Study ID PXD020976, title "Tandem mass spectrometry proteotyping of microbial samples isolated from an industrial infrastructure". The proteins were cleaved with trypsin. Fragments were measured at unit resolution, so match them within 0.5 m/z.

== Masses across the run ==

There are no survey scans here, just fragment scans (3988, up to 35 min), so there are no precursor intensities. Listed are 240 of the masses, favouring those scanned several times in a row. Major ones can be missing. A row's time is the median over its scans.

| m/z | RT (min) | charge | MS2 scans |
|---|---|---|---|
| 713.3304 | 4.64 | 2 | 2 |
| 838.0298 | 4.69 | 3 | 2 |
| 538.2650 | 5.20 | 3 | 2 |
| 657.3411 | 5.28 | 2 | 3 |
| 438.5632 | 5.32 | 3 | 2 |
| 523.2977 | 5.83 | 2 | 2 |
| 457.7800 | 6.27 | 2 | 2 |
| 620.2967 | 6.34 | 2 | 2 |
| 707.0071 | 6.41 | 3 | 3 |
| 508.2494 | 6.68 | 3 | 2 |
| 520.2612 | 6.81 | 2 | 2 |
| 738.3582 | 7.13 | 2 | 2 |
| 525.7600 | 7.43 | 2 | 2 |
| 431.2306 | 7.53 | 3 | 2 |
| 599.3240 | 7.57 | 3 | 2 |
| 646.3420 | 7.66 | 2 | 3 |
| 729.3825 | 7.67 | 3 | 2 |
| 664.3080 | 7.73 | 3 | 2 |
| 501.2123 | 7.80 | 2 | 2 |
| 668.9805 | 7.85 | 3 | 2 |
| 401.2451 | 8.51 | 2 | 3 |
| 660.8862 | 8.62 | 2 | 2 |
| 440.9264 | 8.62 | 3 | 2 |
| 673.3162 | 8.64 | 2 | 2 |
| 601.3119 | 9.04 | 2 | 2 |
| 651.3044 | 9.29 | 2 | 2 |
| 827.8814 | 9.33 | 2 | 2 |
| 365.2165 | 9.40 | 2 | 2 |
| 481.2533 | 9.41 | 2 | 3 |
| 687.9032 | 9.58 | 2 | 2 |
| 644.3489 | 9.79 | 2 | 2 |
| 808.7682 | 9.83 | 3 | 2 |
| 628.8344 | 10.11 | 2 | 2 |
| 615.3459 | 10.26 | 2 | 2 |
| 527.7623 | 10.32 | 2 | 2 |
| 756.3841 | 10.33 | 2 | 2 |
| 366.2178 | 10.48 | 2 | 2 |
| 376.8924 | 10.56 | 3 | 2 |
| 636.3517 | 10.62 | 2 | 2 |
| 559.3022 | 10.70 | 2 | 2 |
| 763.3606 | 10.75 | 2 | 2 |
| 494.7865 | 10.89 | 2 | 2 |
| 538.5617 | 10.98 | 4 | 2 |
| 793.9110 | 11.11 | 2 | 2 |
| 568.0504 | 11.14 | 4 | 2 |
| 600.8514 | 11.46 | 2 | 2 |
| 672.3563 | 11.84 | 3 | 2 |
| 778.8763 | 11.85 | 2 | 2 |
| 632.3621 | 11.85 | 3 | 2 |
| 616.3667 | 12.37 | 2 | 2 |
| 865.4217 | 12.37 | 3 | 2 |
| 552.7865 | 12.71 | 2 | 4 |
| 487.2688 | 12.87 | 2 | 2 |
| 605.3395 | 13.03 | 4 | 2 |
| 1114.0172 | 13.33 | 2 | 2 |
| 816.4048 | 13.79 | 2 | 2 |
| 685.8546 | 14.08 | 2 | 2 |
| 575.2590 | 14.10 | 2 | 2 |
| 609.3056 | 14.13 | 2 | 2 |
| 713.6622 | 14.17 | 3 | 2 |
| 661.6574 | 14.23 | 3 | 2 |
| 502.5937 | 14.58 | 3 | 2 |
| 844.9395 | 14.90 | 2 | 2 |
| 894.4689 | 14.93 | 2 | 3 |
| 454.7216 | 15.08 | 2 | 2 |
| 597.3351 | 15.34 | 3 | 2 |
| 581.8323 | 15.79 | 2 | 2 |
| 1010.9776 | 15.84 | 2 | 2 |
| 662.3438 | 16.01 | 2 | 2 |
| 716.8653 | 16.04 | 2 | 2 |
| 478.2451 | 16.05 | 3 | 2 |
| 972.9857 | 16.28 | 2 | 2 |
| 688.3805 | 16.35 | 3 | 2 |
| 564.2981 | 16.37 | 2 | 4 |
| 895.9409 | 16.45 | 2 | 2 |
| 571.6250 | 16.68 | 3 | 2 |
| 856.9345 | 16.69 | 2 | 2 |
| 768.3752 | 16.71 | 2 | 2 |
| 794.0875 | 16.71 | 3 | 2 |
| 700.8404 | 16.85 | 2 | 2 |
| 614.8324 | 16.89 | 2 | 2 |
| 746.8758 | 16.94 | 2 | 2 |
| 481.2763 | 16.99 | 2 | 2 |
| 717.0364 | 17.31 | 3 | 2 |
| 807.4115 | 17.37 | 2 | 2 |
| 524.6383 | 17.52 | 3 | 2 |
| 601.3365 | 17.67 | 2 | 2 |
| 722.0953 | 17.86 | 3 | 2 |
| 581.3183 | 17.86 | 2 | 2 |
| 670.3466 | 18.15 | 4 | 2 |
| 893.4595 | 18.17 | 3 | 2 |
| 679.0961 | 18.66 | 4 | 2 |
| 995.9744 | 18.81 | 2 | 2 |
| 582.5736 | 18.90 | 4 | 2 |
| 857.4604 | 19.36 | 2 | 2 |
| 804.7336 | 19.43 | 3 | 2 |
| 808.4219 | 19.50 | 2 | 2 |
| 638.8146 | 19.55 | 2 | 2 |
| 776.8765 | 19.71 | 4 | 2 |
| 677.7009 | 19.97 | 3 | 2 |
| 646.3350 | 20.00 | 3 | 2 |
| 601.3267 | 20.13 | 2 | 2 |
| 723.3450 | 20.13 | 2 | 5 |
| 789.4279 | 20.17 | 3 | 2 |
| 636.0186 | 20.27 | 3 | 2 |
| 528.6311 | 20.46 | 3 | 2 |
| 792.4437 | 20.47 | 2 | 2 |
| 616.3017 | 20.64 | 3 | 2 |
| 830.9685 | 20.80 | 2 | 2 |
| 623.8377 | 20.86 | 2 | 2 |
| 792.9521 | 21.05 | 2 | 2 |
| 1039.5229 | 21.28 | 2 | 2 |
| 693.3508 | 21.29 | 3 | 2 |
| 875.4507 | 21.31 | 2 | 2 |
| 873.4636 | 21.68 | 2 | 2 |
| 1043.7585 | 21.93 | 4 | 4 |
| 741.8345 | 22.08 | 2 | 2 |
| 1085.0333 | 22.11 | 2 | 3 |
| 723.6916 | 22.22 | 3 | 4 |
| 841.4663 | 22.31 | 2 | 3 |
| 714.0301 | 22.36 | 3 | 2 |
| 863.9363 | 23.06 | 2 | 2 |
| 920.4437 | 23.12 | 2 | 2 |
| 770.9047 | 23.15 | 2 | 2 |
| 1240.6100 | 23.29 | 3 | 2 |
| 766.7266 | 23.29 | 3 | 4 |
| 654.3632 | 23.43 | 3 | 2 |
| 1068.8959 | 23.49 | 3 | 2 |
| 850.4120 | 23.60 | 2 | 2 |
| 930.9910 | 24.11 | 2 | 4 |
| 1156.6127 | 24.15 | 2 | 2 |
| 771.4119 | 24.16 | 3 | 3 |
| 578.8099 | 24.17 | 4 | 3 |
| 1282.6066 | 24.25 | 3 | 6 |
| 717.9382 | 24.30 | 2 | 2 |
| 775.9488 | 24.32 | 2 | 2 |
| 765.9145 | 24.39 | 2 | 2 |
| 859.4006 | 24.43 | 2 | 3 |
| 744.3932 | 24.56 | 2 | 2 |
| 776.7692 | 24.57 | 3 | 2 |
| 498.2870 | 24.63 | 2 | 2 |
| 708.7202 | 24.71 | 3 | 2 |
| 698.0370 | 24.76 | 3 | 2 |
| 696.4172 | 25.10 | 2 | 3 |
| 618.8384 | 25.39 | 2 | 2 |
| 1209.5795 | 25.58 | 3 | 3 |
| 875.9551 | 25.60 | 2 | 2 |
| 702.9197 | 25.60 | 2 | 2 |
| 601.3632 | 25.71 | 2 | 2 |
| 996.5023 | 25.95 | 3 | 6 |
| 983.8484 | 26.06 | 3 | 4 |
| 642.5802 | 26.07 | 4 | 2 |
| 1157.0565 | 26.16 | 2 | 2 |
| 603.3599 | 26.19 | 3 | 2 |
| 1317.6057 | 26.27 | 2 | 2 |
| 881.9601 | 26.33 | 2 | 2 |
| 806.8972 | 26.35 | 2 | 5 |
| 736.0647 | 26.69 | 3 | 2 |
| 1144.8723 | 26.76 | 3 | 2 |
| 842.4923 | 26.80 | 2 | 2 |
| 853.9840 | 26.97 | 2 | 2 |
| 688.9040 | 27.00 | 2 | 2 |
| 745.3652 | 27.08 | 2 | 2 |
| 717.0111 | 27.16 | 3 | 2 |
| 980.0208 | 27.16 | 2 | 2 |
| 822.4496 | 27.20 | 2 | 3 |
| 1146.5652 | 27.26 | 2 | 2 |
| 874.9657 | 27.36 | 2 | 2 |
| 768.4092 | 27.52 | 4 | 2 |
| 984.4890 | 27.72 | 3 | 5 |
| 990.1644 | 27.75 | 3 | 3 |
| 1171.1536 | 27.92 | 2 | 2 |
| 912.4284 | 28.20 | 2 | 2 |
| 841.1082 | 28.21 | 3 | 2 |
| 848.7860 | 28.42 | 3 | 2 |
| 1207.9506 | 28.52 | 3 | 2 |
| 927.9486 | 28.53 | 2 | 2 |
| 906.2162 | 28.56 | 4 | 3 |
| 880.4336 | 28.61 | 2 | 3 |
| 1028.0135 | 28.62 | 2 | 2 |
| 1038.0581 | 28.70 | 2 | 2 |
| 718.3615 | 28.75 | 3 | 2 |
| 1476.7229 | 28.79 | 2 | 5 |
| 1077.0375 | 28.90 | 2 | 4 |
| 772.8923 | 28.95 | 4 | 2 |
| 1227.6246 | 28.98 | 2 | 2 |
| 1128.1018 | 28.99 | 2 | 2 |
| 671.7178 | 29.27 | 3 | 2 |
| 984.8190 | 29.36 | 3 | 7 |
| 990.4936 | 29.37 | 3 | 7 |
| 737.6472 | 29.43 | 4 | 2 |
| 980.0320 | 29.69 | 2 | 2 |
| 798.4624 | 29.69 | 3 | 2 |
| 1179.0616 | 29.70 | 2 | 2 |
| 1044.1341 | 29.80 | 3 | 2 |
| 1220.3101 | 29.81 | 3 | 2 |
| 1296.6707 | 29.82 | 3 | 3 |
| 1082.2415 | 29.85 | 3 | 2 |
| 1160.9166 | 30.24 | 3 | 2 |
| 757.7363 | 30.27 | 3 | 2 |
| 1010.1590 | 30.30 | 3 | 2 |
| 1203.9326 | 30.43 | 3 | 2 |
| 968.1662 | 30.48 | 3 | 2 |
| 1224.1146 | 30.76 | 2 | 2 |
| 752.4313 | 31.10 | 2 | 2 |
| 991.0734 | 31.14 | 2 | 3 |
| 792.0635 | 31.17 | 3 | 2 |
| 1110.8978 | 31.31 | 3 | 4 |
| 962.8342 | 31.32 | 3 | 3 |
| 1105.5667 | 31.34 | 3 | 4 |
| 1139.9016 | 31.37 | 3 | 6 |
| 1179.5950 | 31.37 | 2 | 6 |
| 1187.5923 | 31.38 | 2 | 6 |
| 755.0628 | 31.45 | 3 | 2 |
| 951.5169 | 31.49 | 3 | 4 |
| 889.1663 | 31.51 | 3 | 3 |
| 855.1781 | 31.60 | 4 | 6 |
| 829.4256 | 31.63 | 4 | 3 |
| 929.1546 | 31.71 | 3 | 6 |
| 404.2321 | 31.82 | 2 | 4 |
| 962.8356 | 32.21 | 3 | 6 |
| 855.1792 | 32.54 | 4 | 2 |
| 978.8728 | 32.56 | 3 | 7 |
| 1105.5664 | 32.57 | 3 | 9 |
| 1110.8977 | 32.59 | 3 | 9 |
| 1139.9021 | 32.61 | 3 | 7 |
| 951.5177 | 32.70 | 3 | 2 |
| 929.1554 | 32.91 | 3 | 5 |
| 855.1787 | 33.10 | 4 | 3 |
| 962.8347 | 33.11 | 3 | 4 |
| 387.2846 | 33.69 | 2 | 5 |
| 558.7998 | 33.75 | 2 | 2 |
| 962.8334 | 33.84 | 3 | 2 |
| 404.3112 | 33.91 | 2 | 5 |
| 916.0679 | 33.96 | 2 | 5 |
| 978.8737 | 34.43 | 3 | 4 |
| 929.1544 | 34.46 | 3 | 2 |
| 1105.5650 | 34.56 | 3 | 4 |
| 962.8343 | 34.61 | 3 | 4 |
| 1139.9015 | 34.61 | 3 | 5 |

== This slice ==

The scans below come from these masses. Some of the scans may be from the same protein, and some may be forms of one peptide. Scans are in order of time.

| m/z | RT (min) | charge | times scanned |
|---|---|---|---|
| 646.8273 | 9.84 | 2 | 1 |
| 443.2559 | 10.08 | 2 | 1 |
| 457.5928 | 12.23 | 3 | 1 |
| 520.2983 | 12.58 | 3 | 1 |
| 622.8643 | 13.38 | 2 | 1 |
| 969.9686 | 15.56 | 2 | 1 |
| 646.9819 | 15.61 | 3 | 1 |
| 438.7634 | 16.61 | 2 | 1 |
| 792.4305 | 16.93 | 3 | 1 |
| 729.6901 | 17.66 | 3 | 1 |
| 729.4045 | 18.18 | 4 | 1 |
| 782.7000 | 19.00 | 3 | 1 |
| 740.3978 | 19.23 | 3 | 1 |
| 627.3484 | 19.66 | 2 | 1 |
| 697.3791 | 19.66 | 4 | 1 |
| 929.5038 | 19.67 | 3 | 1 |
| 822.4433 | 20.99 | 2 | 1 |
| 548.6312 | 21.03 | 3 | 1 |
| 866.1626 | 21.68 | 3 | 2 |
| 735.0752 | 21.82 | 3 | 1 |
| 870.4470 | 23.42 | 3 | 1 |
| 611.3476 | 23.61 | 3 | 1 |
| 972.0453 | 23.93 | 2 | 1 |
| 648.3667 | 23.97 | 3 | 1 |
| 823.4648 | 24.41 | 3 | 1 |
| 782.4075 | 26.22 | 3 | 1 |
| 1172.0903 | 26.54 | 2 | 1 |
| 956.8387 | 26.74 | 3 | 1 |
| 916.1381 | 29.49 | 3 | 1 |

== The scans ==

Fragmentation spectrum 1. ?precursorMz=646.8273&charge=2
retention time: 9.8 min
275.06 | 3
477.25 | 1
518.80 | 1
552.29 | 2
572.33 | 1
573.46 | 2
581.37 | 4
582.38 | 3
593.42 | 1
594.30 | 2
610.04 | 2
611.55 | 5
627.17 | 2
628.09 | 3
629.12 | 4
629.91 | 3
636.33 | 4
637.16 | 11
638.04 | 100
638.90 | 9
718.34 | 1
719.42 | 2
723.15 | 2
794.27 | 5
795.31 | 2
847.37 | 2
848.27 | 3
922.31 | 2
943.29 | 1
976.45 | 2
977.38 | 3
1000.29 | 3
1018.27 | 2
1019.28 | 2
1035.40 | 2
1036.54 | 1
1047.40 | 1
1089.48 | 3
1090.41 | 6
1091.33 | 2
Interpretation: EQLKAEGFDAGK
Certainty: almost certain, 99%
Protein: ABC transporter substrate-binding protein (R38712_03878, A0ABM9IS47, Ralstonia pickettii)
Assignments:
ion	m/z
y_3	275.06
y_6	594.30
p-H2O²⁺	638.04
y_8	794.27
y_8 M+1	795.31
y_9	922.31
b_9-H2O	1000.29
b_9	1018.27
b_9 M+1	1019.28
b_10	1089.48

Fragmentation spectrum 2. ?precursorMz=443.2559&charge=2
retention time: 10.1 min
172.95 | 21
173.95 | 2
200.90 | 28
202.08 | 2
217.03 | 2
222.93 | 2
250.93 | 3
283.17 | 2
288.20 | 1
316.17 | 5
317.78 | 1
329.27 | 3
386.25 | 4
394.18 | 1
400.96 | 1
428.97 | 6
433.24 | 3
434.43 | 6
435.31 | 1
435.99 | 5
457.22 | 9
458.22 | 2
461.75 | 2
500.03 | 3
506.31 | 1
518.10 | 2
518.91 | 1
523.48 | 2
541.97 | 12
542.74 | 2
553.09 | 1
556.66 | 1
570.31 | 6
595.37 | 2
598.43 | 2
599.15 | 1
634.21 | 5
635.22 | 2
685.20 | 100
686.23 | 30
Interpretation: TVDIAPAAK
Certainty: almost certain, 98%
Protein: ABC transporter substrate-binding protein (R38712_03878, A0ABM9IS47, Ralstonia pickettii)
Assignments:
ion	m/z
a_2	172.95
b_2	200.90
b_3	316.17
y_4	386.25
b_4	428.97
y_5	457.22
y_5 M+1	458.22
b_5	500.03
y_6	570.31
y_7	685.20
y_7 M+1	686.23

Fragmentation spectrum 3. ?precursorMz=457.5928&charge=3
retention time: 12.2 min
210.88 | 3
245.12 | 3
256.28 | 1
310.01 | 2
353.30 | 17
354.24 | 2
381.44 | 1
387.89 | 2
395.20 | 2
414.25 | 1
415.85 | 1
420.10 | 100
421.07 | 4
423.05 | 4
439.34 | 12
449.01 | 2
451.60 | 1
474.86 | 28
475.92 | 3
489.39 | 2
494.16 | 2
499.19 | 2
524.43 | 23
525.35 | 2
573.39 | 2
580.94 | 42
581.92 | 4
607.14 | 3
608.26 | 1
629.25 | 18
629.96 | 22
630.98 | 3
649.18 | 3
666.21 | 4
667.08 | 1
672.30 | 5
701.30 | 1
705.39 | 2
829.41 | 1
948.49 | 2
Interpretation: IPLVAGDTDSVKR
Certainty: almost certain, 99%
Protein: ABC transporter substrate-binding protein (R38712_03878, A0ABM9IS47, Ralstonia pickettii)
Assignments:
ion	m/z
b_2	210.88
y_4²⁺	245.12
y_6²⁺	353.30
y_12³⁺	420.10
b_4	423.05
y_8²⁺	439.34
y_9²⁺	474.86
y_10²⁺	524.43
y_11²⁺	580.94
y_12²⁺	629.25
b_7	666.21
b_7 M+1	667.08

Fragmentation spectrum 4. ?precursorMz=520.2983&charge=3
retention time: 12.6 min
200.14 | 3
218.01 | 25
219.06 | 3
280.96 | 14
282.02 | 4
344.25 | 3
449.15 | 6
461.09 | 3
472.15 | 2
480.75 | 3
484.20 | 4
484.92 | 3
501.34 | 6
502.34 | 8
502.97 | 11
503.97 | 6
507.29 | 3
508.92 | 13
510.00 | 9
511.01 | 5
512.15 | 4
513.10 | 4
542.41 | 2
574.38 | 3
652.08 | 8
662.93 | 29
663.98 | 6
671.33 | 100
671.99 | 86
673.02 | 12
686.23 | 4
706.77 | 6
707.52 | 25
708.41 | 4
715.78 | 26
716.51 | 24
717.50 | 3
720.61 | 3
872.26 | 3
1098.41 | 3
Interpretation: KQGATLSADLLKDAK
Certainty: almost certain, 99%
Protein: ABC transporter substrate-binding protein (R38712_03878, A0ABM9IS47, Ralstonia pickettii)
Assignments:
ion	m/z
y_2-H2O	200.14
y_2	218.01
y_4	461.09
y_9²⁺	480.75
y_5	574.38
y_13²⁺	652.08
b_13²⁺	671.33
b_7	686.23
y_14²⁺	715.78
b_9	872.26

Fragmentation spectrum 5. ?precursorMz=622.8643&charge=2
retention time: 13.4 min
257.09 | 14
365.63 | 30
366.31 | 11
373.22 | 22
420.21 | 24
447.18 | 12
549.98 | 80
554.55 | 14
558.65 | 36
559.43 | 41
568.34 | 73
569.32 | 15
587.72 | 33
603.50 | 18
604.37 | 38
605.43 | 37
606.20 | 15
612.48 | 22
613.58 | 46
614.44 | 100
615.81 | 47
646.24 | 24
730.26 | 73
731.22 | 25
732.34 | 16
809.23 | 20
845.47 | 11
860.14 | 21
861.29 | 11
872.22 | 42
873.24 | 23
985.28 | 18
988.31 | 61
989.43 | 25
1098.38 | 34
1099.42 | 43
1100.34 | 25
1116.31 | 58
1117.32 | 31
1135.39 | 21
Interpretation: KQGATLSADLLK
Certainty: almost certain, 99%
Protein: ABC transporter substrate-binding protein (R38712_03878, A0ABM9IS47, Ralstonia pickettii)
Assignments:
ion	m/z
b_2	257.09
y_3	373.22
y_11²⁺	558.65
y_5	559.43
p-H2O²⁺	613.58
y_6	646.24
y_8	860.14
y_8 M+1	861.29
b_9	872.22
b_9 M+1	873.24
b_10	985.28
y_10	988.31
y_10 M+1	989.43
b_11	1098.38
y_11	1116.31
y_11 M+1	1117.32

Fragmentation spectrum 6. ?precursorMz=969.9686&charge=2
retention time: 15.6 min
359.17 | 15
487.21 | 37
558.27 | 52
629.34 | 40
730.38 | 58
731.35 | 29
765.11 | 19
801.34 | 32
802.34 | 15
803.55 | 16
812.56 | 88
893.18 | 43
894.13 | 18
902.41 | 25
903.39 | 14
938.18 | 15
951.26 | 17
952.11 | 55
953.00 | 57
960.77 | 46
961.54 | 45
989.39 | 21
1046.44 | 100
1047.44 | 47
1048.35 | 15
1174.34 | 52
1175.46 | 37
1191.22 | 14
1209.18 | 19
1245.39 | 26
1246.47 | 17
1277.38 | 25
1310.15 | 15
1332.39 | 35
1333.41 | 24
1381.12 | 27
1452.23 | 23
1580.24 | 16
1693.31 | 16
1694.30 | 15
Interpretation: WEYQSAQGSTATAAQIAR
Certainty: almost certain, 99%
Protein: ABC transporter substrate-binding protein (R38712_03878, A0ABM9IS47, Ralstonia pickettii)
Assignments:
ion	m/z
y_3	359.17
y_4	487.21
y_5	558.27
y_6	629.34
y_7	730.38
y_7 M+1	731.35
b_6	765.11
y_8	801.34
y_8 M+1	802.34
y_16-H2O²⁺	803.55
y_16²⁺	812.56
b_7	893.18
b_7 M+1	894.13
y_9	902.41
y_9 M+1	903.39
p-H2O²⁺	960.77
y_10	989.39
y_11	1046.44
y_11 M+1	1047.44
y_12	1174.34
y_12 M+1	1175.46
b_11-H2O	1191.22
b_11	1209.18
y_13	1245.39
y_13 M+1	1246.47
y_14	1332.39
y_14 M+1	1333.41

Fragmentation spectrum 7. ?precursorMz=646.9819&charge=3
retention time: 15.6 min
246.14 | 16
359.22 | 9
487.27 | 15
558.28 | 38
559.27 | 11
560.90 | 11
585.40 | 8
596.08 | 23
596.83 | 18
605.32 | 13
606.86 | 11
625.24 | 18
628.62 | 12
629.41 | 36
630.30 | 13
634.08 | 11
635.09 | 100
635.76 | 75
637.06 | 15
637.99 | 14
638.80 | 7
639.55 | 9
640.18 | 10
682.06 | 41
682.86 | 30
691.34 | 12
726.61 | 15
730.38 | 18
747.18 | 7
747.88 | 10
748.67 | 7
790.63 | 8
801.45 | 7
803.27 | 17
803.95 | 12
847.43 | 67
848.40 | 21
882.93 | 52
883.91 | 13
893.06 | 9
Same neutral mass as scan 6, at another charge and at about the same time. Shared peaks include that scan's y_3, y_4, y_5, y_6, y_7 and y_8.
Interpretation: WEYQSAQGSTATAAQIAR
Certainty: almost certain, 99%
Protein: ABC transporter substrate-binding protein (R38712_03878, A0ABM9IS47, Ralstonia pickettii)
Assignments:
ion	m/z
y_2	246.14
y_3	359.22
y_4	487.27
y_5	558.28
y_5 M+1	559.27
b_10-H2O²⁺	560.90
b_11²⁺	605.32
y_6	629.41
y_6 M+1	630.30
b_13²⁺	691.34
y_7	730.38
b_6-H2O	747.18
b_15²⁺	790.63
y_8	801.45
b_16²⁺	847.43
b_17²⁺	882.93

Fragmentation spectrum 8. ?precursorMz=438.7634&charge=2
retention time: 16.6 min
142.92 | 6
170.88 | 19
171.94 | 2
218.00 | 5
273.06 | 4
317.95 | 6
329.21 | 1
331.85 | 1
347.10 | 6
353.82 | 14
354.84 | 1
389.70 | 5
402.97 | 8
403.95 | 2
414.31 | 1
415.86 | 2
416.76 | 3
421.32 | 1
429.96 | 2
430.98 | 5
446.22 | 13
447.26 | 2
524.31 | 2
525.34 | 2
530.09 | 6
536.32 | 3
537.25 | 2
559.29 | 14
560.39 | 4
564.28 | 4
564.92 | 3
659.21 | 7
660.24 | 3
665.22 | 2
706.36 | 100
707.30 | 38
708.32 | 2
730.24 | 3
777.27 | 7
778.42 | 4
Interpretation: VAFLVEAK
Certainty: almost certain, 99%
Protein: Protein-export protein SecB (secB, B2UE35, Ralstonia pickettii)
Assignments:
ion	m/z
a_2	142.92
b_2	170.88
y_2	218.00
b_3	317.95
y_3	347.10
y_6²⁺	353.82
b_4	430.98
y_4	446.22
y_4 M+1	447.26
b_5	530.09
y_5	559.29
y_5 M+1	560.39
b_6	659.21
b_6 M+1	660.24
y_6	706.36
y_6 M+1	707.30
b_7	730.24
y_7	777.27
y_7 M+1	778.42

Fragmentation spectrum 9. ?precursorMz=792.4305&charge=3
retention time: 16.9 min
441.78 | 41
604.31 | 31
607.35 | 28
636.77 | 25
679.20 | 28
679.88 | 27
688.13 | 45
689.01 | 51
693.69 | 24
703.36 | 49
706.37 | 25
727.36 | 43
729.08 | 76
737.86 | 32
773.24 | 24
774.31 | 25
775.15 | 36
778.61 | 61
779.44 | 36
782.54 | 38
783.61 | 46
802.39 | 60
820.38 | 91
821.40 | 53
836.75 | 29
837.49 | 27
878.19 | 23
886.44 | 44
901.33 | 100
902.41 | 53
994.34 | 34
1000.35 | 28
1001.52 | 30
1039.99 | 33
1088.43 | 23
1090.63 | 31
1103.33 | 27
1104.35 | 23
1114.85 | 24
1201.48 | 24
Interpretation: RVGMVYNPGEANSVVVVTDLKK
Certainty: almost certain, 99%
Protein: ABC transporter substrate-binding protein (R38712_03878, A0ABM9IS47, Ralstonia pickettii)
Assignments:
ion	m/z
y_5	604.31
y_12²⁺	636.77
b_13-H2O²⁺	679.20
b_13²⁺	688.13
y_6	703.36
b_6	706.37
b_14²⁺	737.86
y_15²⁺	778.61
y_7	802.39
b_7	820.38
b_7 M+1	821.40
b_16²⁺	836.75
b_17²⁺	886.44
b_19²⁺	994.34
b_10	1103.33
b_10 M+1	1104.35
b_21²⁺	1114.85

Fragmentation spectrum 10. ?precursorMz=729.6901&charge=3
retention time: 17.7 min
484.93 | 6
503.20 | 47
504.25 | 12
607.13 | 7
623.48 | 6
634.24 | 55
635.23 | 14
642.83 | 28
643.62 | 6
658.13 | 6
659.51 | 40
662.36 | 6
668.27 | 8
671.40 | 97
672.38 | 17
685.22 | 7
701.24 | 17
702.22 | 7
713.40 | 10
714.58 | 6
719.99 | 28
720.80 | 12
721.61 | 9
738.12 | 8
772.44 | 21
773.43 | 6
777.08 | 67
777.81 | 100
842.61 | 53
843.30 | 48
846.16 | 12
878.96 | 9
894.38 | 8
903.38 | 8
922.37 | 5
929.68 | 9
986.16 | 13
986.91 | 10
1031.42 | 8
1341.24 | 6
Interpretation: LAAAMEQQGQAGGAGLVMPDGSK
Certainty: highly likely, 90%
Protein: a variant or close relative of Protein-export protein SecB (secB, B2UE35, Ralstonia pickettii)
Assignments:
ion	m/z
y_5	503.20
y_5 M+1	504.25
b_13²⁺	607.13
y_6	634.24
y_6 M+1	635.23
b_14²⁺	642.83
b_15-H2O²⁺	662.36
b_15²⁺	671.40
b_17²⁺	777.81
b_18²⁺	842.61
b_8	843.30
y_9	903.38
y_11	1031.42

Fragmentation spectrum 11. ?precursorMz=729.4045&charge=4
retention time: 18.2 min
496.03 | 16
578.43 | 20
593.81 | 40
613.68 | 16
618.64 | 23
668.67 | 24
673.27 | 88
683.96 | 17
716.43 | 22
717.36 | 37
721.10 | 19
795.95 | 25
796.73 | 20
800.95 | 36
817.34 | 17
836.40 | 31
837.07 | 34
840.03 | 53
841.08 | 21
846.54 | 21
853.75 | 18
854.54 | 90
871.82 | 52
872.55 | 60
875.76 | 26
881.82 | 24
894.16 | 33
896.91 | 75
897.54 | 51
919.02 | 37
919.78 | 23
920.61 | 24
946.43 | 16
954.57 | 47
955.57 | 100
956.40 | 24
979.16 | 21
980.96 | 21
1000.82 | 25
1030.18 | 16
Interpretation: ILKGEKPGAIASAGSTDLELFVNEGAAKK
Certainty: highly likely, 90%
Protein: ABC transporter substrate-binding protein (R38712_03878, A0ABM9IS47, Ralstonia pickettii)
Assignments:
ion	m/z
y_7	717.36
y_16²⁺	840.03
b_18-H2O²⁺	846.54
y_17²⁺	875.76
y_27³⁺	896.91
y_18²⁺	919.02
y_19²⁺	954.57

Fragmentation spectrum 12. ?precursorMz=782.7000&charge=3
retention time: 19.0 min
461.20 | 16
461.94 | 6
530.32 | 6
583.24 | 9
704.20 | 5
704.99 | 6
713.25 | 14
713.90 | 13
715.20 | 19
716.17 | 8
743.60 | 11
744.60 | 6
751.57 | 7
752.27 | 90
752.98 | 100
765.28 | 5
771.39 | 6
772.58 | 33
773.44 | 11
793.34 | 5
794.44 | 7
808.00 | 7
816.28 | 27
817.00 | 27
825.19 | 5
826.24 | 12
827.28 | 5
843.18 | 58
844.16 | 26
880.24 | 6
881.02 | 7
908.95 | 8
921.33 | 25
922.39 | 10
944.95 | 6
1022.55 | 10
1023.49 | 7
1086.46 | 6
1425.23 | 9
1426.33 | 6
Interpretation: SDQQQQQPGQDGQPFFNIQR
Certainty: highly likely, 90%
Protein: Protein-export protein SecB (secB, B2UE35, Ralstonia pickettii)
Assignments:
ion	m/z
y_7²⁺	461.20
y_4	530.32
b_13²⁺	713.25
b_6	715.20
b_6 M+1	716.17
y_13-H2O²⁺ or y_13-NH3²⁺	743.60
y_13²⁺	752.27
y_14²⁺	816.28
b_7-H2O	825.19
b_7-NH3 or b_15-H2O²⁺	826.24
b_7	843.18
b_7 M+1	844.16
y_15²⁺	880.24
b_16²⁺	908.95
y_7	921.33
y_7 M+1	922.39
b_18²⁺	1022.55
b_19²⁺	1086.46
b_13	1425.23
b_13 M+1	1426.33

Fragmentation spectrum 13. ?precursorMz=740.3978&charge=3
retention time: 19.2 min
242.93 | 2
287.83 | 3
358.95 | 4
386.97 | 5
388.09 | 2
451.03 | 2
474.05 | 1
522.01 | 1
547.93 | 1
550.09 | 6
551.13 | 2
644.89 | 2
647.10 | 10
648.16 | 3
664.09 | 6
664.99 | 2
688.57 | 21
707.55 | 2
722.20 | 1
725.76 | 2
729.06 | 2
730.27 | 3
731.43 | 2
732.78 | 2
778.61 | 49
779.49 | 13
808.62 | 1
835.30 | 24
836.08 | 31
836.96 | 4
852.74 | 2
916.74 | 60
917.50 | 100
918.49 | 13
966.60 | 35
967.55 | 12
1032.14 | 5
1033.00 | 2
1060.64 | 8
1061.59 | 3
Compared with scan 9, this peptide measures about 156.10 Da lighter. Recurring here: scan 9's y_15²⁺. Moved by the same mass: that scan's b_6 to 550.09 (b_5 here), b_7 to 664.09 (b_6 here).
Interpretation: VGMVYNPGEANSVVVVTDLKK
Certainty: highly likely, 90%
Protein: ABC transporter substrate-binding protein (R38712_03878, A0ABM9IS47, Ralstonia pickettii)
Assignments:
ion	m/z
b_3	287.83
a_4	358.95
b_4	386.97
b_5	550.09
b_5 M+1	551.13
b_6-NH3	647.10
b_6-NH3 M+1	648.16
b_6	664.09
b_6 M+1	664.99
y_19³⁺	688.57
y_14²⁺	730.27
y_15²⁺	778.61
y_16²⁺	835.30
y_17²⁺ or b_18²⁺	916.74
y_18²⁺	966.60
y_19²⁺	1032.14
y_20²⁺	1060.64

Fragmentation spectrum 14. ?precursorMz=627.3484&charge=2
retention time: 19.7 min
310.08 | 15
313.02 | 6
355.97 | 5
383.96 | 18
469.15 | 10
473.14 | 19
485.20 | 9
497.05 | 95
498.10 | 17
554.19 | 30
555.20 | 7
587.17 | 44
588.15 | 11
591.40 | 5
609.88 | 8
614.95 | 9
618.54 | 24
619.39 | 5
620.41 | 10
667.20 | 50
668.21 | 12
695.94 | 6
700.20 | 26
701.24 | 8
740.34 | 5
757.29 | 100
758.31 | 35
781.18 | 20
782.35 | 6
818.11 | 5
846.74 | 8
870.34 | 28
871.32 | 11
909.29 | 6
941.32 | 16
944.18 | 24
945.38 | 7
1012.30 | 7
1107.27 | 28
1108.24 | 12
Interpretation: GAIAALGINYYK
Certainty: almost certain, 99%
Protein: ABC transporter substrate-binding protein (R38712_03878, A0ABM9IS47, Ralstonia pickettii)
Assignments:
ion	m/z
y_2	310.08
b_4	313.02
a_5	355.97
b_5	383.96
a_6	469.15
y_3	473.14
b_6	497.05
b_6 M+1	498.10
b_7	554.19
b_7 M+1	555.20
y_4	587.17
y_4 M+1	588.15
b_8	667.20
b_8 M+1	668.21
y_5	700.20
y_5 M+1	701.24
y_6-NH3	740.34
y_6	757.29
y_6 M+1	758.31
b_9	781.18
b_9 M+1	782.35
y_7	870.34
y_7 M+1	871.32
y_8	941.32
b_10	944.18
y_9	1012.30
b_11	1107.27
b_11 M+1	1108.24

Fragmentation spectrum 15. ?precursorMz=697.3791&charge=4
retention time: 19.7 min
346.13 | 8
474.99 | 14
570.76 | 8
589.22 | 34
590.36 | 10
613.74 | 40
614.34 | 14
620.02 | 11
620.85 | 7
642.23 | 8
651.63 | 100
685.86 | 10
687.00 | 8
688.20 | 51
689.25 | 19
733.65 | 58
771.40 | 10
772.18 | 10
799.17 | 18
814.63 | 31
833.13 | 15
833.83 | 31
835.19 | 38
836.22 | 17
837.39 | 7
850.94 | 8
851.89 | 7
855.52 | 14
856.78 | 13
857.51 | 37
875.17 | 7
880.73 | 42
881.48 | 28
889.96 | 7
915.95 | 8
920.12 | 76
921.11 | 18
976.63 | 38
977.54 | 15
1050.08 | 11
Interpretation: ILKGEKPGAIASAGSTDLELFVNEGAAK
Certainty: highly likely, 90%
Protein: ABC transporter substrate-binding protein (R38712_03878, A0ABM9IS47, Ralstonia pickettii)
Assignments:
ion	m/z
y_4	346.13
y_5	474.99
b_18³⁺	570.76
y_6	589.22
y_6 M+1	590.36
b_19³⁺	613.74
b_20³⁺	651.63
y_7	688.20
y_7 M+1	689.25
b_22³⁺	733.65
b_23³⁺	771.40
b_17²⁺	799.17
b_24³⁺	814.63
y_8	835.19
y_8 M+1	836.22
b_18²⁺	855.52
b_27³⁺	880.73
y_18-H2O²⁺	881.48
b_19²⁺	920.12
b_20²⁺	976.63
b_21²⁺	1050.08

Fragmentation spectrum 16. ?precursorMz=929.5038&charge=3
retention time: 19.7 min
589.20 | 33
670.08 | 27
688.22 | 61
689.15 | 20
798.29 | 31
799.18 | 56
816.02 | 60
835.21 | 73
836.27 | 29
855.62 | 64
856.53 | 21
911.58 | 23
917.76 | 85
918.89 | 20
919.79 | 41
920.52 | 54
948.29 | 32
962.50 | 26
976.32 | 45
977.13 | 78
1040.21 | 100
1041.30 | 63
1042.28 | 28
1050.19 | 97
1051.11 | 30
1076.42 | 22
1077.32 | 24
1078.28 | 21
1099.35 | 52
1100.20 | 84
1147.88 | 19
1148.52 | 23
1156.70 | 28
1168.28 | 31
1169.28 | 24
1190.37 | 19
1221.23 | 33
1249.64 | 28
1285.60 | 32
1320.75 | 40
Same neutral mass as scan 15, in a different charge state and at about the same time. Shared peaks include scan 15's b_17²⁺, b_18²⁺, b_19²⁺, b_20²⁺, b_21²⁺, y_6, y_7 and y_8.
Interpretation: ILKGEKPGAIASAGSTDLELFVNEGAAK
Certainty: highly likely, 90%
Protein: ABC transporter substrate-binding protein (R38712_03878, A0ABM9IS47, Ralstonia pickettii)
Assignments:
ion	m/z
y_6	589.20
y_7-H2O	670.08
y_7	688.22
y_7 M+1	689.15
b_17²⁺	799.18
y_8	835.21
y_8 M+1	836.27
b_18²⁺	855.62
b_19²⁺	919.79
y_9	948.29
b_20²⁺	976.32
b_21²⁺	1050.19
y_10	1077.32
b_22²⁺	1099.35
b_12-NH3	1148.52
b_23²⁺	1156.70
y_11	1190.37
b_24²⁺	1221.23
b_25²⁺	1249.64
b_26²⁺	1285.60
b_27²⁺	1320.75

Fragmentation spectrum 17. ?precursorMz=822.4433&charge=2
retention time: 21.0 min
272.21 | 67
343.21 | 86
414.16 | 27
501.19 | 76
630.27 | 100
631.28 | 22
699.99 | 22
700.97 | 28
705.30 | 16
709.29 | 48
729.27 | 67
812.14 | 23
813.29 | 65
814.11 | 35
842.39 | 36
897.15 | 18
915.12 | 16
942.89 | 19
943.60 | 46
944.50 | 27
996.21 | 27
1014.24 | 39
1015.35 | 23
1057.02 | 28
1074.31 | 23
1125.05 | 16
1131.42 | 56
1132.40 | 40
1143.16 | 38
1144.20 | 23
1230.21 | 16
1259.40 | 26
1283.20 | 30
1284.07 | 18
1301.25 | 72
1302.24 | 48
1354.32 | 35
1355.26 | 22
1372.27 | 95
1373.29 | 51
Interpretation: LLSAQGMTLVESAAPR
Certainty: almost certain, 99%
Protein: ABC transporter substrate-binding protein (R38712_03878, A0ABM9IS47, Ralstonia pickettii)
Assignments:
ion	m/z
y_2	272.21
y_3	343.21
y_4	414.16
y_5	501.19
y_6	630.27
y_6 M+1	631.28
y_14²⁺	709.29
y_7	729.27
p-H2O²⁺	813.29
y_8	842.39
y_9	943.60
y_9 M+1	944.50
b_10	1014.24
b_10 M+1	1015.35
y_10	1074.31
y_11	1131.42
y_11 M+1	1132.40
y_12	1259.40

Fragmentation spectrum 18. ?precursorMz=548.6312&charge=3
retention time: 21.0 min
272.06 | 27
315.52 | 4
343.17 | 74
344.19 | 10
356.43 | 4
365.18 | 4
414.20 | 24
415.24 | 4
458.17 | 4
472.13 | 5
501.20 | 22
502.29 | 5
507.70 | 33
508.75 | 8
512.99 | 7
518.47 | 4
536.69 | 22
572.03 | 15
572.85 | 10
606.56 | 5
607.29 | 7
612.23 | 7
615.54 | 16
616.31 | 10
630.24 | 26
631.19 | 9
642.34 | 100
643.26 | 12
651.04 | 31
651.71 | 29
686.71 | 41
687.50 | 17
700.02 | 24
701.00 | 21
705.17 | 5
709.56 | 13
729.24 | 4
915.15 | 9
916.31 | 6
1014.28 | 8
The same neutral mass as scan 17, in a different charge state and at about the same time. The peaks in common include scan 17's y_2, y_3, y_4, y_5, y_6, y_7 and y_14²⁺.
Interpretation: LLSAQGMTLVESAAPR
Certainty: almost certain, 99%
Protein: ABC transporter substrate-binding protein (R38712_03878, A0ABM9IS47, Ralstonia pickettii)
Assignments:
ion	m/z
y_2	272.06
y_6²⁺	315.52
y_3	343.17
y_7²⁺	365.18
y_4	414.20
y_4 M+1	415.24
b_9²⁺	458.17
y_9²⁺	472.13
y_5	501.20
y_5 M+1	502.29
b_10²⁺	507.70
b_11²⁺	572.03
y_6-H2O	612.23
b_12²⁺	615.54
y_6	630.24
y_6 M+1	631.19
b_13-H2O²⁺	642.34
b_13²⁺	651.04
b_14²⁺	686.71
y_14²⁺	709.56
y_7	729.24

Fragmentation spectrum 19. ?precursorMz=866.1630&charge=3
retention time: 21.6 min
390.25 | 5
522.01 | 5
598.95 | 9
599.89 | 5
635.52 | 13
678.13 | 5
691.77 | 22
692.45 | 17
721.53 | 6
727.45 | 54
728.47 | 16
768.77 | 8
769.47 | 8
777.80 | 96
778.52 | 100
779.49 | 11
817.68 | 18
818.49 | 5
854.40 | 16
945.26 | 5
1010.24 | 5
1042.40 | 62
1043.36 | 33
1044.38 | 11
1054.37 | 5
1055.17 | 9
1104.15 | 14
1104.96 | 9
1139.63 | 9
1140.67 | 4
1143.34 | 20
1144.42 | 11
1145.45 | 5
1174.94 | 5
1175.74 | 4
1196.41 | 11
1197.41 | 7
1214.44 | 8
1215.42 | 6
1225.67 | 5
Interpretation: KFIGDKPDAIIAIATPSAQAVVAATK
Certainty: highly likely, 90%
Protein: ABC transporter substrate-binding protein (R38712_03878, A0ABM9IS47, Ralstonia pickettii)
Assignments:
ion	m/z
y_4	390.25
b_12²⁺	635.52
b_13²⁺	691.77
b_14²⁺	727.45
b_15²⁺	777.80
y_11	1042.40
y_11 M+1	1043.36
b_21²⁺	1054.37
b_22²⁺	1104.15
b_23²⁺	1139.63
y_12	1143.34
y_12 M+1	1144.42
b_24²⁺	1174.94
y_13-H2O	1196.41
y_13-H2O M+1	1197.41
y_13	1214.44
y_13 M+1	1215.42

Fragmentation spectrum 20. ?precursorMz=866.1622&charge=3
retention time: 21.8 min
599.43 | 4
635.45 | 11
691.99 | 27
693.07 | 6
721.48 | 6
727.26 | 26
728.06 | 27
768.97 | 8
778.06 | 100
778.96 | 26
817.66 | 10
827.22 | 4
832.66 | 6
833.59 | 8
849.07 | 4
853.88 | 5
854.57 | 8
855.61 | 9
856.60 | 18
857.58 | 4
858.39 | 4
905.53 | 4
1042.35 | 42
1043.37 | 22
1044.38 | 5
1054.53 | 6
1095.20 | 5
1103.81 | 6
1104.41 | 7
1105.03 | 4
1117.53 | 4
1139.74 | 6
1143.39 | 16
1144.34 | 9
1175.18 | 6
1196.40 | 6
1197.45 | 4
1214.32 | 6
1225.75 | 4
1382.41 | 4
Same precursor as scan 19 and at about the same time. Recurring here: that scan's b_14²⁺, b_15²⁺, b_21²⁺, b_23²⁺, b_24²⁺, y_11, y_12 and y_13.
Interpretation: KFIGDKPDAIIAIATPSAQAVVAATK
Certainty: highly likely, 90%
Protein: ABC transporter substrate-binding protein (R38712_03878, A0ABM9IS47, Ralstonia pickettii)
Assignments:
ion	m/z
b_12²⁺	635.45
b_13²⁺	691.99
b_14²⁺	727.26
b_15²⁺	778.06
y_9	858.39
b_18²⁺	905.53
y_11	1042.35
y_11 M+1	1043.37
b_21²⁺	1054.53
b_23²⁺	1139.74
y_12	1143.39
y_12 M+1	1144.34
b_24²⁺	1175.18
y_13	1214.32

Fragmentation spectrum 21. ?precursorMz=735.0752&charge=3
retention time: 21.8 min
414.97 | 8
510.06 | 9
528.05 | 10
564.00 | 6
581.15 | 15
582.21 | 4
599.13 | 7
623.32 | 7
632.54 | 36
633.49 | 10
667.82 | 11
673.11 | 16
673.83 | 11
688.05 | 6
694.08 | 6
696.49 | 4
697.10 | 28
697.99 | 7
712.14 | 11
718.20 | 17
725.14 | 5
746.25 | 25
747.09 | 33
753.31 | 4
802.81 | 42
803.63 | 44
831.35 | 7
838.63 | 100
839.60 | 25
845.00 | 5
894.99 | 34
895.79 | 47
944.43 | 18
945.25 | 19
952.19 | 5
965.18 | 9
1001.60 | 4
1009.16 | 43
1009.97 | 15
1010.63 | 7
Interpretation: SVEVLAIVEHPALDAIRDGAK
Certainty: almost certain, 99%
Protein: ABC transporter substrate-binding protein (R38712_03878, A0ABM9IS47, Ralstonia pickettii)
Assignments:
ion	m/z
b_4	414.97
b_5-H2O	510.06
b_5 or y_5-H2O	528.05
y_11²⁺	564.00
b_6-H2O	581.15
b_6-H2O M+1	582.21
b_6	599.13
y_12²⁺	632.54
y_19³⁺	673.11
b_7-H2O	694.08
y_13²⁺	697.10
b_7	712.14
y_14²⁺	746.25
y_15²⁺	802.81
y_16²⁺	838.63
y_17²⁺	894.99
y_18²⁺	944.43
b_18²⁺	965.18
y_19²⁺	1009.16

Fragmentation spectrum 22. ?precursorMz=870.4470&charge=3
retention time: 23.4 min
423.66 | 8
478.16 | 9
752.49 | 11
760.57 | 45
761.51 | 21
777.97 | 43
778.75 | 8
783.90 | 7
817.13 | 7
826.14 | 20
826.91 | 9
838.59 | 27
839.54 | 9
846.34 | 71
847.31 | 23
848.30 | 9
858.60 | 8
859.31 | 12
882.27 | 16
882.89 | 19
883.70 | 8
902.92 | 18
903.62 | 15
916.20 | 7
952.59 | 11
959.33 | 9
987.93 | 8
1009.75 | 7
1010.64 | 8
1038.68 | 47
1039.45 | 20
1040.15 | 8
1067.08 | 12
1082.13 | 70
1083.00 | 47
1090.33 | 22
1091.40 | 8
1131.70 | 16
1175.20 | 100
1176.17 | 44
Interpretation: IFSVSGDVERPGNYEIPLGTPFSK
Certainty: almost certain, 99%
Protein: NADH-quinone oxidoreductase subunit F (nuoF, A0A2A4ACP3, Ralstonia pickettii)
Assignments:
ion	m/z
y_8²⁺	423.66
y_4	478.16
y_14²⁺	760.57
y_22³⁺	783.90
b_15²⁺	826.14
y_15²⁺	838.59
y_8	846.34
y_8 M+1	847.31
b_16²⁺	882.89
y_16²⁺	902.92
b_9-H2O	916.20
y_17²⁺	952.59
y_9	959.33
b_18²⁺	987.93
y_18²⁺	1009.75
y_19²⁺	1038.68
y_20²⁺	1082.13
b_10	1090.33
b_10 M+1	1091.40
y_21²⁺	1131.70
y_22²⁺	1175.20

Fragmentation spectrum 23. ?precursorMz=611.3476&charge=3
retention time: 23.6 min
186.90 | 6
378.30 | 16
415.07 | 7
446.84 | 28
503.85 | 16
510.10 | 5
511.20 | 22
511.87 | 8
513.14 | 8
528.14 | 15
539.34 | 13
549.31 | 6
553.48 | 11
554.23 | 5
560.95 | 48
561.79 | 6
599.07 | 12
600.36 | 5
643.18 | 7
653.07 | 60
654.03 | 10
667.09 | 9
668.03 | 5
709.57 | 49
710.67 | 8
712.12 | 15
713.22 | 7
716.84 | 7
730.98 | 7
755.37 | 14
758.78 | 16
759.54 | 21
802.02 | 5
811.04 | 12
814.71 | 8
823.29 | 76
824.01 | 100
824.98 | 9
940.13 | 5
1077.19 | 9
Relative to scan 21, this peptide measures about 371.18 Da lighter. Shared peaks include scan 21's b_4, b_6 and b_7. Shifted by that mass, divided by the ion's charge: scan 21's y_11²⁺ to 378.30 (y_7²⁺ here), y_12²⁺ to 446.84 (y_8²⁺ here), y_13²⁺ to 511.20 (y_9²⁺ here), y_14²⁺ to 560.95 (y_10²⁺ here), y_16²⁺ to 653.07 (y_12²⁺ here).
Interpretation: SVEVLAIVEHPALDAIR
Certainty: almost certain, 99%
Protein: ABC transporter substrate-binding protein (R38712_03878, A0ABM9IS47, Ralstonia pickettii)
Assignments:
ion	m/z
b_2	186.90
y_7²⁺	378.30
b_4	415.07
y_8²⁺	446.84
b_5-H2O	510.10
y_9²⁺	511.20
b_5	528.14
b_10²⁺	539.34
y_15³⁺	549.31
y_10²⁺	560.95
b_6	599.07
y_12²⁺	653.07
y_13²⁺	709.57
b_7	712.12
b_7 M+1	713.22
y_7	755.37
y_14²⁺	758.78
b_8	811.04
y_15²⁺	823.29
b_9	940.13
b_10	1077.19

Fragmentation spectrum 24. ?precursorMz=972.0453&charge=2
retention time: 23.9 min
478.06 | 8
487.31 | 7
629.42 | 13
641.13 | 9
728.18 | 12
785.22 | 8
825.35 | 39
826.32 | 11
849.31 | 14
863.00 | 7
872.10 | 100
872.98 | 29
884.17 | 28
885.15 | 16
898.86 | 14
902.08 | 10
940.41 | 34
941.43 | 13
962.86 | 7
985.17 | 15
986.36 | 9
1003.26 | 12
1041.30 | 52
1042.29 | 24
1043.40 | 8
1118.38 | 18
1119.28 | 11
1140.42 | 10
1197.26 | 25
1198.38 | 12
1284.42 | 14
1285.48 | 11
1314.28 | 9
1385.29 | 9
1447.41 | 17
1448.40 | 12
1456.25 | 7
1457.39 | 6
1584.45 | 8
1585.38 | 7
Interpretation: SIPVVYSGVTDPVAAQLVK
Certainty: almost certain, 99%
Protein: ABC transporter substrate-binding protein (R38712_03878, A0ABM9IS47, Ralstonia pickettii)
Assignments:
ion	m/z
b_5-H2O	478.06
y_4	487.31
y_6	629.42
b_6-H2O	641.13
y_7 or b_7-H2O	728.18
b_8-H2O	785.22
y_8	825.35
y_8 M+1	826.32
y_17-H2O²⁺	863.00
y_17²⁺	872.10
b_9-H2O	884.17
b_9-H2O M+1	885.15
b_9	902.08
y_9	940.41
y_9 M+1	941.43
p-H2O²⁺	962.86
b_10-H2O	985.17
b_10-H2O M+1	986.36
b_10	1003.26
y_10	1041.30
y_10 M+1	1042.29
b_11	1118.38
b_11 M+1	1119.28
y_11	1140.42
b_12-H2O or y_12	1197.26
y_13	1284.42
y_13 M+1	1285.48
b_13	1314.28
b_14	1385.29
y_14	1447.41
y_14 M+1	1448.40
b_16	1584.45
b_16 M+1	1585.38

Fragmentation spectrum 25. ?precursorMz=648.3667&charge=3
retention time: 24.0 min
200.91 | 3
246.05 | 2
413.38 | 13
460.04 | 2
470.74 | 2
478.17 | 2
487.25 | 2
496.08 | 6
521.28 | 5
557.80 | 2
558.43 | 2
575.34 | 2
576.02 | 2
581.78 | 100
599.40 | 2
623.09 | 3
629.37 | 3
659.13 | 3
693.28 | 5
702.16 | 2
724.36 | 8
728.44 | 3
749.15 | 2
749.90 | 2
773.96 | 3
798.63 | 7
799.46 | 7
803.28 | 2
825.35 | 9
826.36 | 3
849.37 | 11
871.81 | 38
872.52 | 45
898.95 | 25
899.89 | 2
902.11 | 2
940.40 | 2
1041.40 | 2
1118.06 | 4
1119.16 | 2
Same neutral mass as scan 24, at another charge and at about the same time. Shared peaks include that scan's y_6, y_8, y_9, y_10 and y_17²⁺.
Interpretation: SIPVVYSGVTDPVAAQLVK
Certainty: almost certain, 99%
Protein: ABC transporter substrate-binding protein (R38712_03878, A0ABM9IS47, Ralstonia pickettii)
Assignments:
ion	m/z
b_2	200.91
y_2	246.05
y_8²⁺	413.38
y_9²⁺	470.74
b_5	496.08
y_10²⁺	521.28
y_6	629.37
b_6	659.13
b_14²⁺	693.28
y_14²⁺	724.36
y_15²⁺	773.96
b_8	803.28
y_8	825.35
y_8 M+1	826.36
b_17²⁺	849.37
y_17²⁺	871.81
b_18²⁺	898.95
y_9	940.40
y_10	1041.40

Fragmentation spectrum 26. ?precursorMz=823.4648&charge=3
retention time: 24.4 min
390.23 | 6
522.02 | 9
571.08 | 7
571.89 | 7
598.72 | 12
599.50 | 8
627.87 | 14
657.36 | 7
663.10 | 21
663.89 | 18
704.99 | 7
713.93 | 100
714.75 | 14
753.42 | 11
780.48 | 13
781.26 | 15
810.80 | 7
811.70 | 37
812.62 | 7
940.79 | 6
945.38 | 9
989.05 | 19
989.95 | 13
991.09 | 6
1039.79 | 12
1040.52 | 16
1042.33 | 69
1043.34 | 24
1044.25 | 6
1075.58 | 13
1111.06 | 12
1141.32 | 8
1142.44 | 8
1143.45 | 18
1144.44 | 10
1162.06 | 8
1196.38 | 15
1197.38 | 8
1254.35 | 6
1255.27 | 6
Against scan 20, the neutral mass is about 128.09 Da lighter. Shared peaks include that scan's y_11 and y_12. Moved by the same mass, divided by the ion's charge: scan 20's b_13²⁺ to 627.87 (b_12²⁺ here), b_14²⁺ to 663.10 (b_13²⁺ here), b_15²⁺ to 713.93 (b_14²⁺ here), b_23²⁺ to 1075.58 (b_22²⁺ here), b_24²⁺ to 1111.06 (b_23²⁺ here).
Interpretation: FIGDKPDAIIAIATPSAQAVVAATK
Certainty: highly likely, 90%
Protein: ABC transporter substrate-binding protein (R38712_03878, A0ABM9IS47, Ralstonia pickettii)
Assignments:
ion	m/z
y_4	390.23
y_13-H2O²⁺	598.72
b_12²⁺	627.87
b_13²⁺	663.10
b_14²⁺	713.93
b_15-H2O²⁺	753.42
b_19²⁺	940.79
y_10	945.38
b_21²⁺	1040.52
y_11	1042.33
y_11 M+1	1043.34
b_22²⁺	1075.58
b_23²⁺	1111.06
b_11	1141.32
y_12	1143.45
y_12 M+1	1144.44
b_24²⁺	1162.06
b_12	1254.35
b_12 M+1	1255.27

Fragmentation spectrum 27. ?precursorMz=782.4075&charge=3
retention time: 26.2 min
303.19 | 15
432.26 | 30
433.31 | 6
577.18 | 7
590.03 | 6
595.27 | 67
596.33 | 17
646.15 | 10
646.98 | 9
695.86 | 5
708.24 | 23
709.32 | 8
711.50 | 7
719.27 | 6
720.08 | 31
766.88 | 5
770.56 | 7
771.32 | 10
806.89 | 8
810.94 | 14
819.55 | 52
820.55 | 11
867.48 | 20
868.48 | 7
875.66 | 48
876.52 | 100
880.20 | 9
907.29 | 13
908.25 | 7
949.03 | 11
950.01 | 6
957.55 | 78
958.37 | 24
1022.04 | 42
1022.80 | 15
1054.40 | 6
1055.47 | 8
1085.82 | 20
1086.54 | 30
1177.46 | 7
Interpretation: AGFQPIHLAEINFQALYEQR
Certainty: highly likely, 90%
Protein: Protein-export protein SecB (secB, B2UE35, Ralstonia pickettii)
Assignments:
ion	m/z
y_2	303.19
y_3	432.26
y_3 M+1	433.31
y_4-H2O	577.18
y_4	595.27
b_12²⁺	646.15
y_5	708.24
y_5 M+1	709.32
b_13²⁺	720.08
b_15²⁺	819.55
b_16²⁺	875.66
y_7	907.29
y_7 M+1	908.25
b_17²⁺	957.55
b_18²⁺	1022.04
y_8	1054.40
b_19²⁺	1086.54
b_11	1177.46

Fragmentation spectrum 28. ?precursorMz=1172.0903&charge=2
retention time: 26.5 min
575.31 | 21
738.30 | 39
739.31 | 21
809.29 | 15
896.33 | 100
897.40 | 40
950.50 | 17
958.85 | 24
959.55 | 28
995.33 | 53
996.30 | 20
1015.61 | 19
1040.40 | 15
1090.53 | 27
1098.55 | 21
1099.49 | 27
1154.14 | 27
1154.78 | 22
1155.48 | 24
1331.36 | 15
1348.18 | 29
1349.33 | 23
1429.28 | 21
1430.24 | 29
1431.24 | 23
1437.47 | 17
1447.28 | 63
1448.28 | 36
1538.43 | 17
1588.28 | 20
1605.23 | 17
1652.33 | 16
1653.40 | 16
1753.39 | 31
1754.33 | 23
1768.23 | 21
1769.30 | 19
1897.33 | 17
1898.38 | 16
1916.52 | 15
Interpretation: VDVIYTNTDNNVVSAYESLVK
Certainty: almost certain, 99%
Protein: ABC transporter substrate-binding protein (R38712_03878, A0ABM9IS47, Ralstonia pickettii)
Assignments:
ion	m/z
y_5	575.31
y_6	738.30
y_6 M+1	739.31
y_7	809.29
y_8	896.33
y_8 M+1	897.40
y_17²⁺	958.85
y_9	995.33
y_9 M+1	996.30
y_18²⁺	1015.61
b_12-NH3	1331.36
y_13	1437.47
b_13	1447.28
b_13 M+1	1448.28
y_14	1538.43
y_16	1753.39
y_16 M+1	1754.33
y_17	1916.52

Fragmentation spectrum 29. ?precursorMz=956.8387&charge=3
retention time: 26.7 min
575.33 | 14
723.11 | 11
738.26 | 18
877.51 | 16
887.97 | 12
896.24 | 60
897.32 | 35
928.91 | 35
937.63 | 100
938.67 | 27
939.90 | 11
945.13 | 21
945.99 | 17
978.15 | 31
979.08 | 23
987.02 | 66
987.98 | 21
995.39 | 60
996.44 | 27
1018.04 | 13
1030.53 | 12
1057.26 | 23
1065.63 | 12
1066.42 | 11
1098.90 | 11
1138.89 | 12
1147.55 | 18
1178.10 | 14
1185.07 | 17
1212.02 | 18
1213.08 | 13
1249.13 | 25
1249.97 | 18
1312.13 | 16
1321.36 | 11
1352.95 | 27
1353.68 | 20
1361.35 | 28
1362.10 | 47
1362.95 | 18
Compared with scan 28, the neutral mass is about 525.33 Da heavier. Shared peaks include scan 28's y_5, y_6, y_8 and y_9.
Interpretation: NLIGKVDVIYTNTDNNVVSAYESLVK
Certainty: highly likely, 90%
Protein: ABC transporter substrate-binding protein (R38712_03878, A0ABM9IS47, Ralstonia pickettii)
Assignments:
ion	m/z
y_5	575.33
y_6	738.26
y_16²⁺	877.51
b_16²⁺	887.97
y_8	896.24
y_8 M+1	897.32
b_17-H2O²⁺ or b_17-NH3²⁺	928.91
b_17²⁺	937.63
b_18-H2O²⁺	978.15
b_18²⁺	987.02
y_9	995.39
y_9 M+1	996.44
b_19²⁺	1030.53
b_21²⁺	1147.55
b_22²⁺	1212.02
b_24²⁺ or y_24-H2O²⁺	1312.13
y_24²⁺	1321.36
b_25²⁺	1362.10

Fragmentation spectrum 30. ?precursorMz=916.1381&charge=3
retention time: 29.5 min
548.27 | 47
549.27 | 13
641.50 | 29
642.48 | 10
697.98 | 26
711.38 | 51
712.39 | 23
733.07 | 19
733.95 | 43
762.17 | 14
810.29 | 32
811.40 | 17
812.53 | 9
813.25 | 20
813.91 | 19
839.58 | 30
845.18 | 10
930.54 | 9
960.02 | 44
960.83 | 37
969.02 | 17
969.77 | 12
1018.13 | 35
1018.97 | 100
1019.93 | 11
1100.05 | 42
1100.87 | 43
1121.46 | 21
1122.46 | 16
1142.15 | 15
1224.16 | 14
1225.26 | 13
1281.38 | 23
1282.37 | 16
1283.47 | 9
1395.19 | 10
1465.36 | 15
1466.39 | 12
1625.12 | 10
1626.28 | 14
Interpretation: NVPAEQM[+15.9949]DPLLGIAC[+57.0215]PTIVYPYLR
Certainty: highly likely, 90%
Protein: Protein-export protein SecB (secB, B2UE35, Ralstonia pickettii)
Assignments:
ion	m/z
y_4	548.27
y_4 M+1	549.27
b_12²⁺ or y_10²⁺	641.50
b_13²⁺	697.98
y_5	711.38
y_5 M+1	712.39
y_12²⁺ or b_14²⁺	733.07
y_13²⁺	762.17
y_6	810.29
y_6 M+1	811.40
b_15²⁺	813.25
b_18-H2O²⁺	960.02
b_18²⁺	969.02
b_19²⁺	1018.97
b_20²⁺	1100.05
y_9	1121.46
y_9 M+1	1122.46
b_12 or y_10	1281.38
b_14 or y_12	1465.36

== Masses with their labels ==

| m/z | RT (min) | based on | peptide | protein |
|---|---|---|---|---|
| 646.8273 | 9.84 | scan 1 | EQLKAEGFDAGK | ABC transporter substrate-binding protein (A0ABM9IS47) |
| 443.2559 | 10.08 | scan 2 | TVDIAPAAK | ABC transporter substrate-binding protein (A0ABM9IS47) |
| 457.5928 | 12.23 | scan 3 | IPLVAGDTDSVKR | ABC transporter substrate-binding protein (A0ABM9IS47) |
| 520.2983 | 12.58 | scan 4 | KQGATLSADLLKDAK | ABC transporter substrate-binding protein (A0ABM9IS47) |
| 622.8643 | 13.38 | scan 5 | KQGATLSADLLK | ABC transporter substrate-binding protein (A0ABM9IS47) |
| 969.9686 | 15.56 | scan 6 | WEYQSAQGSTATAAQIAR | ABC transporter substrate-binding protein (A0ABM9IS47) |
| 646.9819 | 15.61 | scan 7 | WEYQSAQGSTATAAQIAR | ABC transporter substrate-binding protein (A0ABM9IS47) |
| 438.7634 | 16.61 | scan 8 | VAFLVEAK | secB |
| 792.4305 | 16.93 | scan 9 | RVGMVYNPGEANSVVVVTDLKK | ABC transporter substrate-binding protein (A0ABM9IS47) |
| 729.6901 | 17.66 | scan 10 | LAAAMEQQGQAGGAGLVMPDGSK | a variant or close relative of secB |
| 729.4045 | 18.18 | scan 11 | ILKGEKPGAIASAGSTDLELFVNEGAAKK | ABC transporter substrate-binding protein (A0ABM9IS47) |
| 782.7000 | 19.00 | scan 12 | SDQQQQQPGQDGQPFFNIQR | secB |
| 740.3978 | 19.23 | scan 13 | VGMVYNPGEANSVVVVTDLKK | ABC transporter substrate-binding protein (A0ABM9IS47) |
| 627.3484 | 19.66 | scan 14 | GAIAALGINYYK | ABC transporter substrate-binding protein (A0ABM9IS47) |
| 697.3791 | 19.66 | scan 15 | ILKGEKPGAIASAGSTDLELFVNEGAAK | ABC transporter substrate-binding protein (A0ABM9IS47) |
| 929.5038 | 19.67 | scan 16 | ILKGEKPGAIASAGSTDLELFVNEGAAK | ABC transporter substrate-binding protein (A0ABM9IS47) |
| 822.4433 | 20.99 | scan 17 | LLSAQGMTLVESAAPR | ABC transporter substrate-binding protein (A0ABM9IS47) |
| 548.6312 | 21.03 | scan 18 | LLSAQGMTLVESAAPR | ABC transporter substrate-binding protein (A0ABM9IS47) |
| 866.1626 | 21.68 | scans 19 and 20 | KFIGDKPDAIIAIATPSAQAVVAATK | ABC transporter substrate-binding protein (A0ABM9IS47) |
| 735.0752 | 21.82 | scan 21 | SVEVLAIVEHPALDAIRDGAK | ABC transporter substrate-binding protein (A0ABM9IS47) |
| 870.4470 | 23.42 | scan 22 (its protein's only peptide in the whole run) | IFSVSGDVERPGNYEIPLGTPFSK | nuoF (rests on one peptide) |
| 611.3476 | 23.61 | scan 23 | SVEVLAIVEHPALDAIR | ABC transporter substrate-binding protein (A0ABM9IS47) |
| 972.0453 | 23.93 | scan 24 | SIPVVYSGVTDPVAAQLVK | ABC transporter substrate-binding protein (A0ABM9IS47) |
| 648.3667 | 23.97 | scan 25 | SIPVVYSGVTDPVAAQLVK | ABC transporter substrate-binding protein (A0ABM9IS47) |
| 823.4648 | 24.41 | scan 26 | FIGDKPDAIIAIATPSAQAVVAATK | ABC transporter substrate-binding protein (A0ABM9IS47) |
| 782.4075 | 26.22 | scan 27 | AGFQPIHLAEINFQALYEQR | secB |
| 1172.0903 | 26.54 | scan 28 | VDVIYTNTDNNVVSAYESLVK | ABC transporter substrate-binding protein (A0ABM9IS47) |
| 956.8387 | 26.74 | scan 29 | NLIGKVDVIYTNTDNNVVSAYESLVK | ABC transporter substrate-binding protein (A0ABM9IS47) |
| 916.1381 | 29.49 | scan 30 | NVPAEQM[+15.9949]DPLLGIAC[+57.0215]PTIVYPYLR | secB |

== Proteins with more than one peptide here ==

- Scans 1, 2, 3, 4, 5, 6, 7, 9, 11, 13, 14, 15, 16, 17, 18, 19, 20, 21, 23, 24, 25, 26, 28 and 29: 19 peptides of ABC transporter substrate-binding protein (R38712_03878, A0ABM9IS47, Ralstonia pickettii). These scans cover residues 33-65, 69-131, 165-237, 244-268 and 280-322 of its 326 residues.
- Scans 8, 10, 12, 27 and 30: 5 peptides of Protein-export protein SecB (secB, B2UE35, Ralstonia pickettii) or of its close relatives.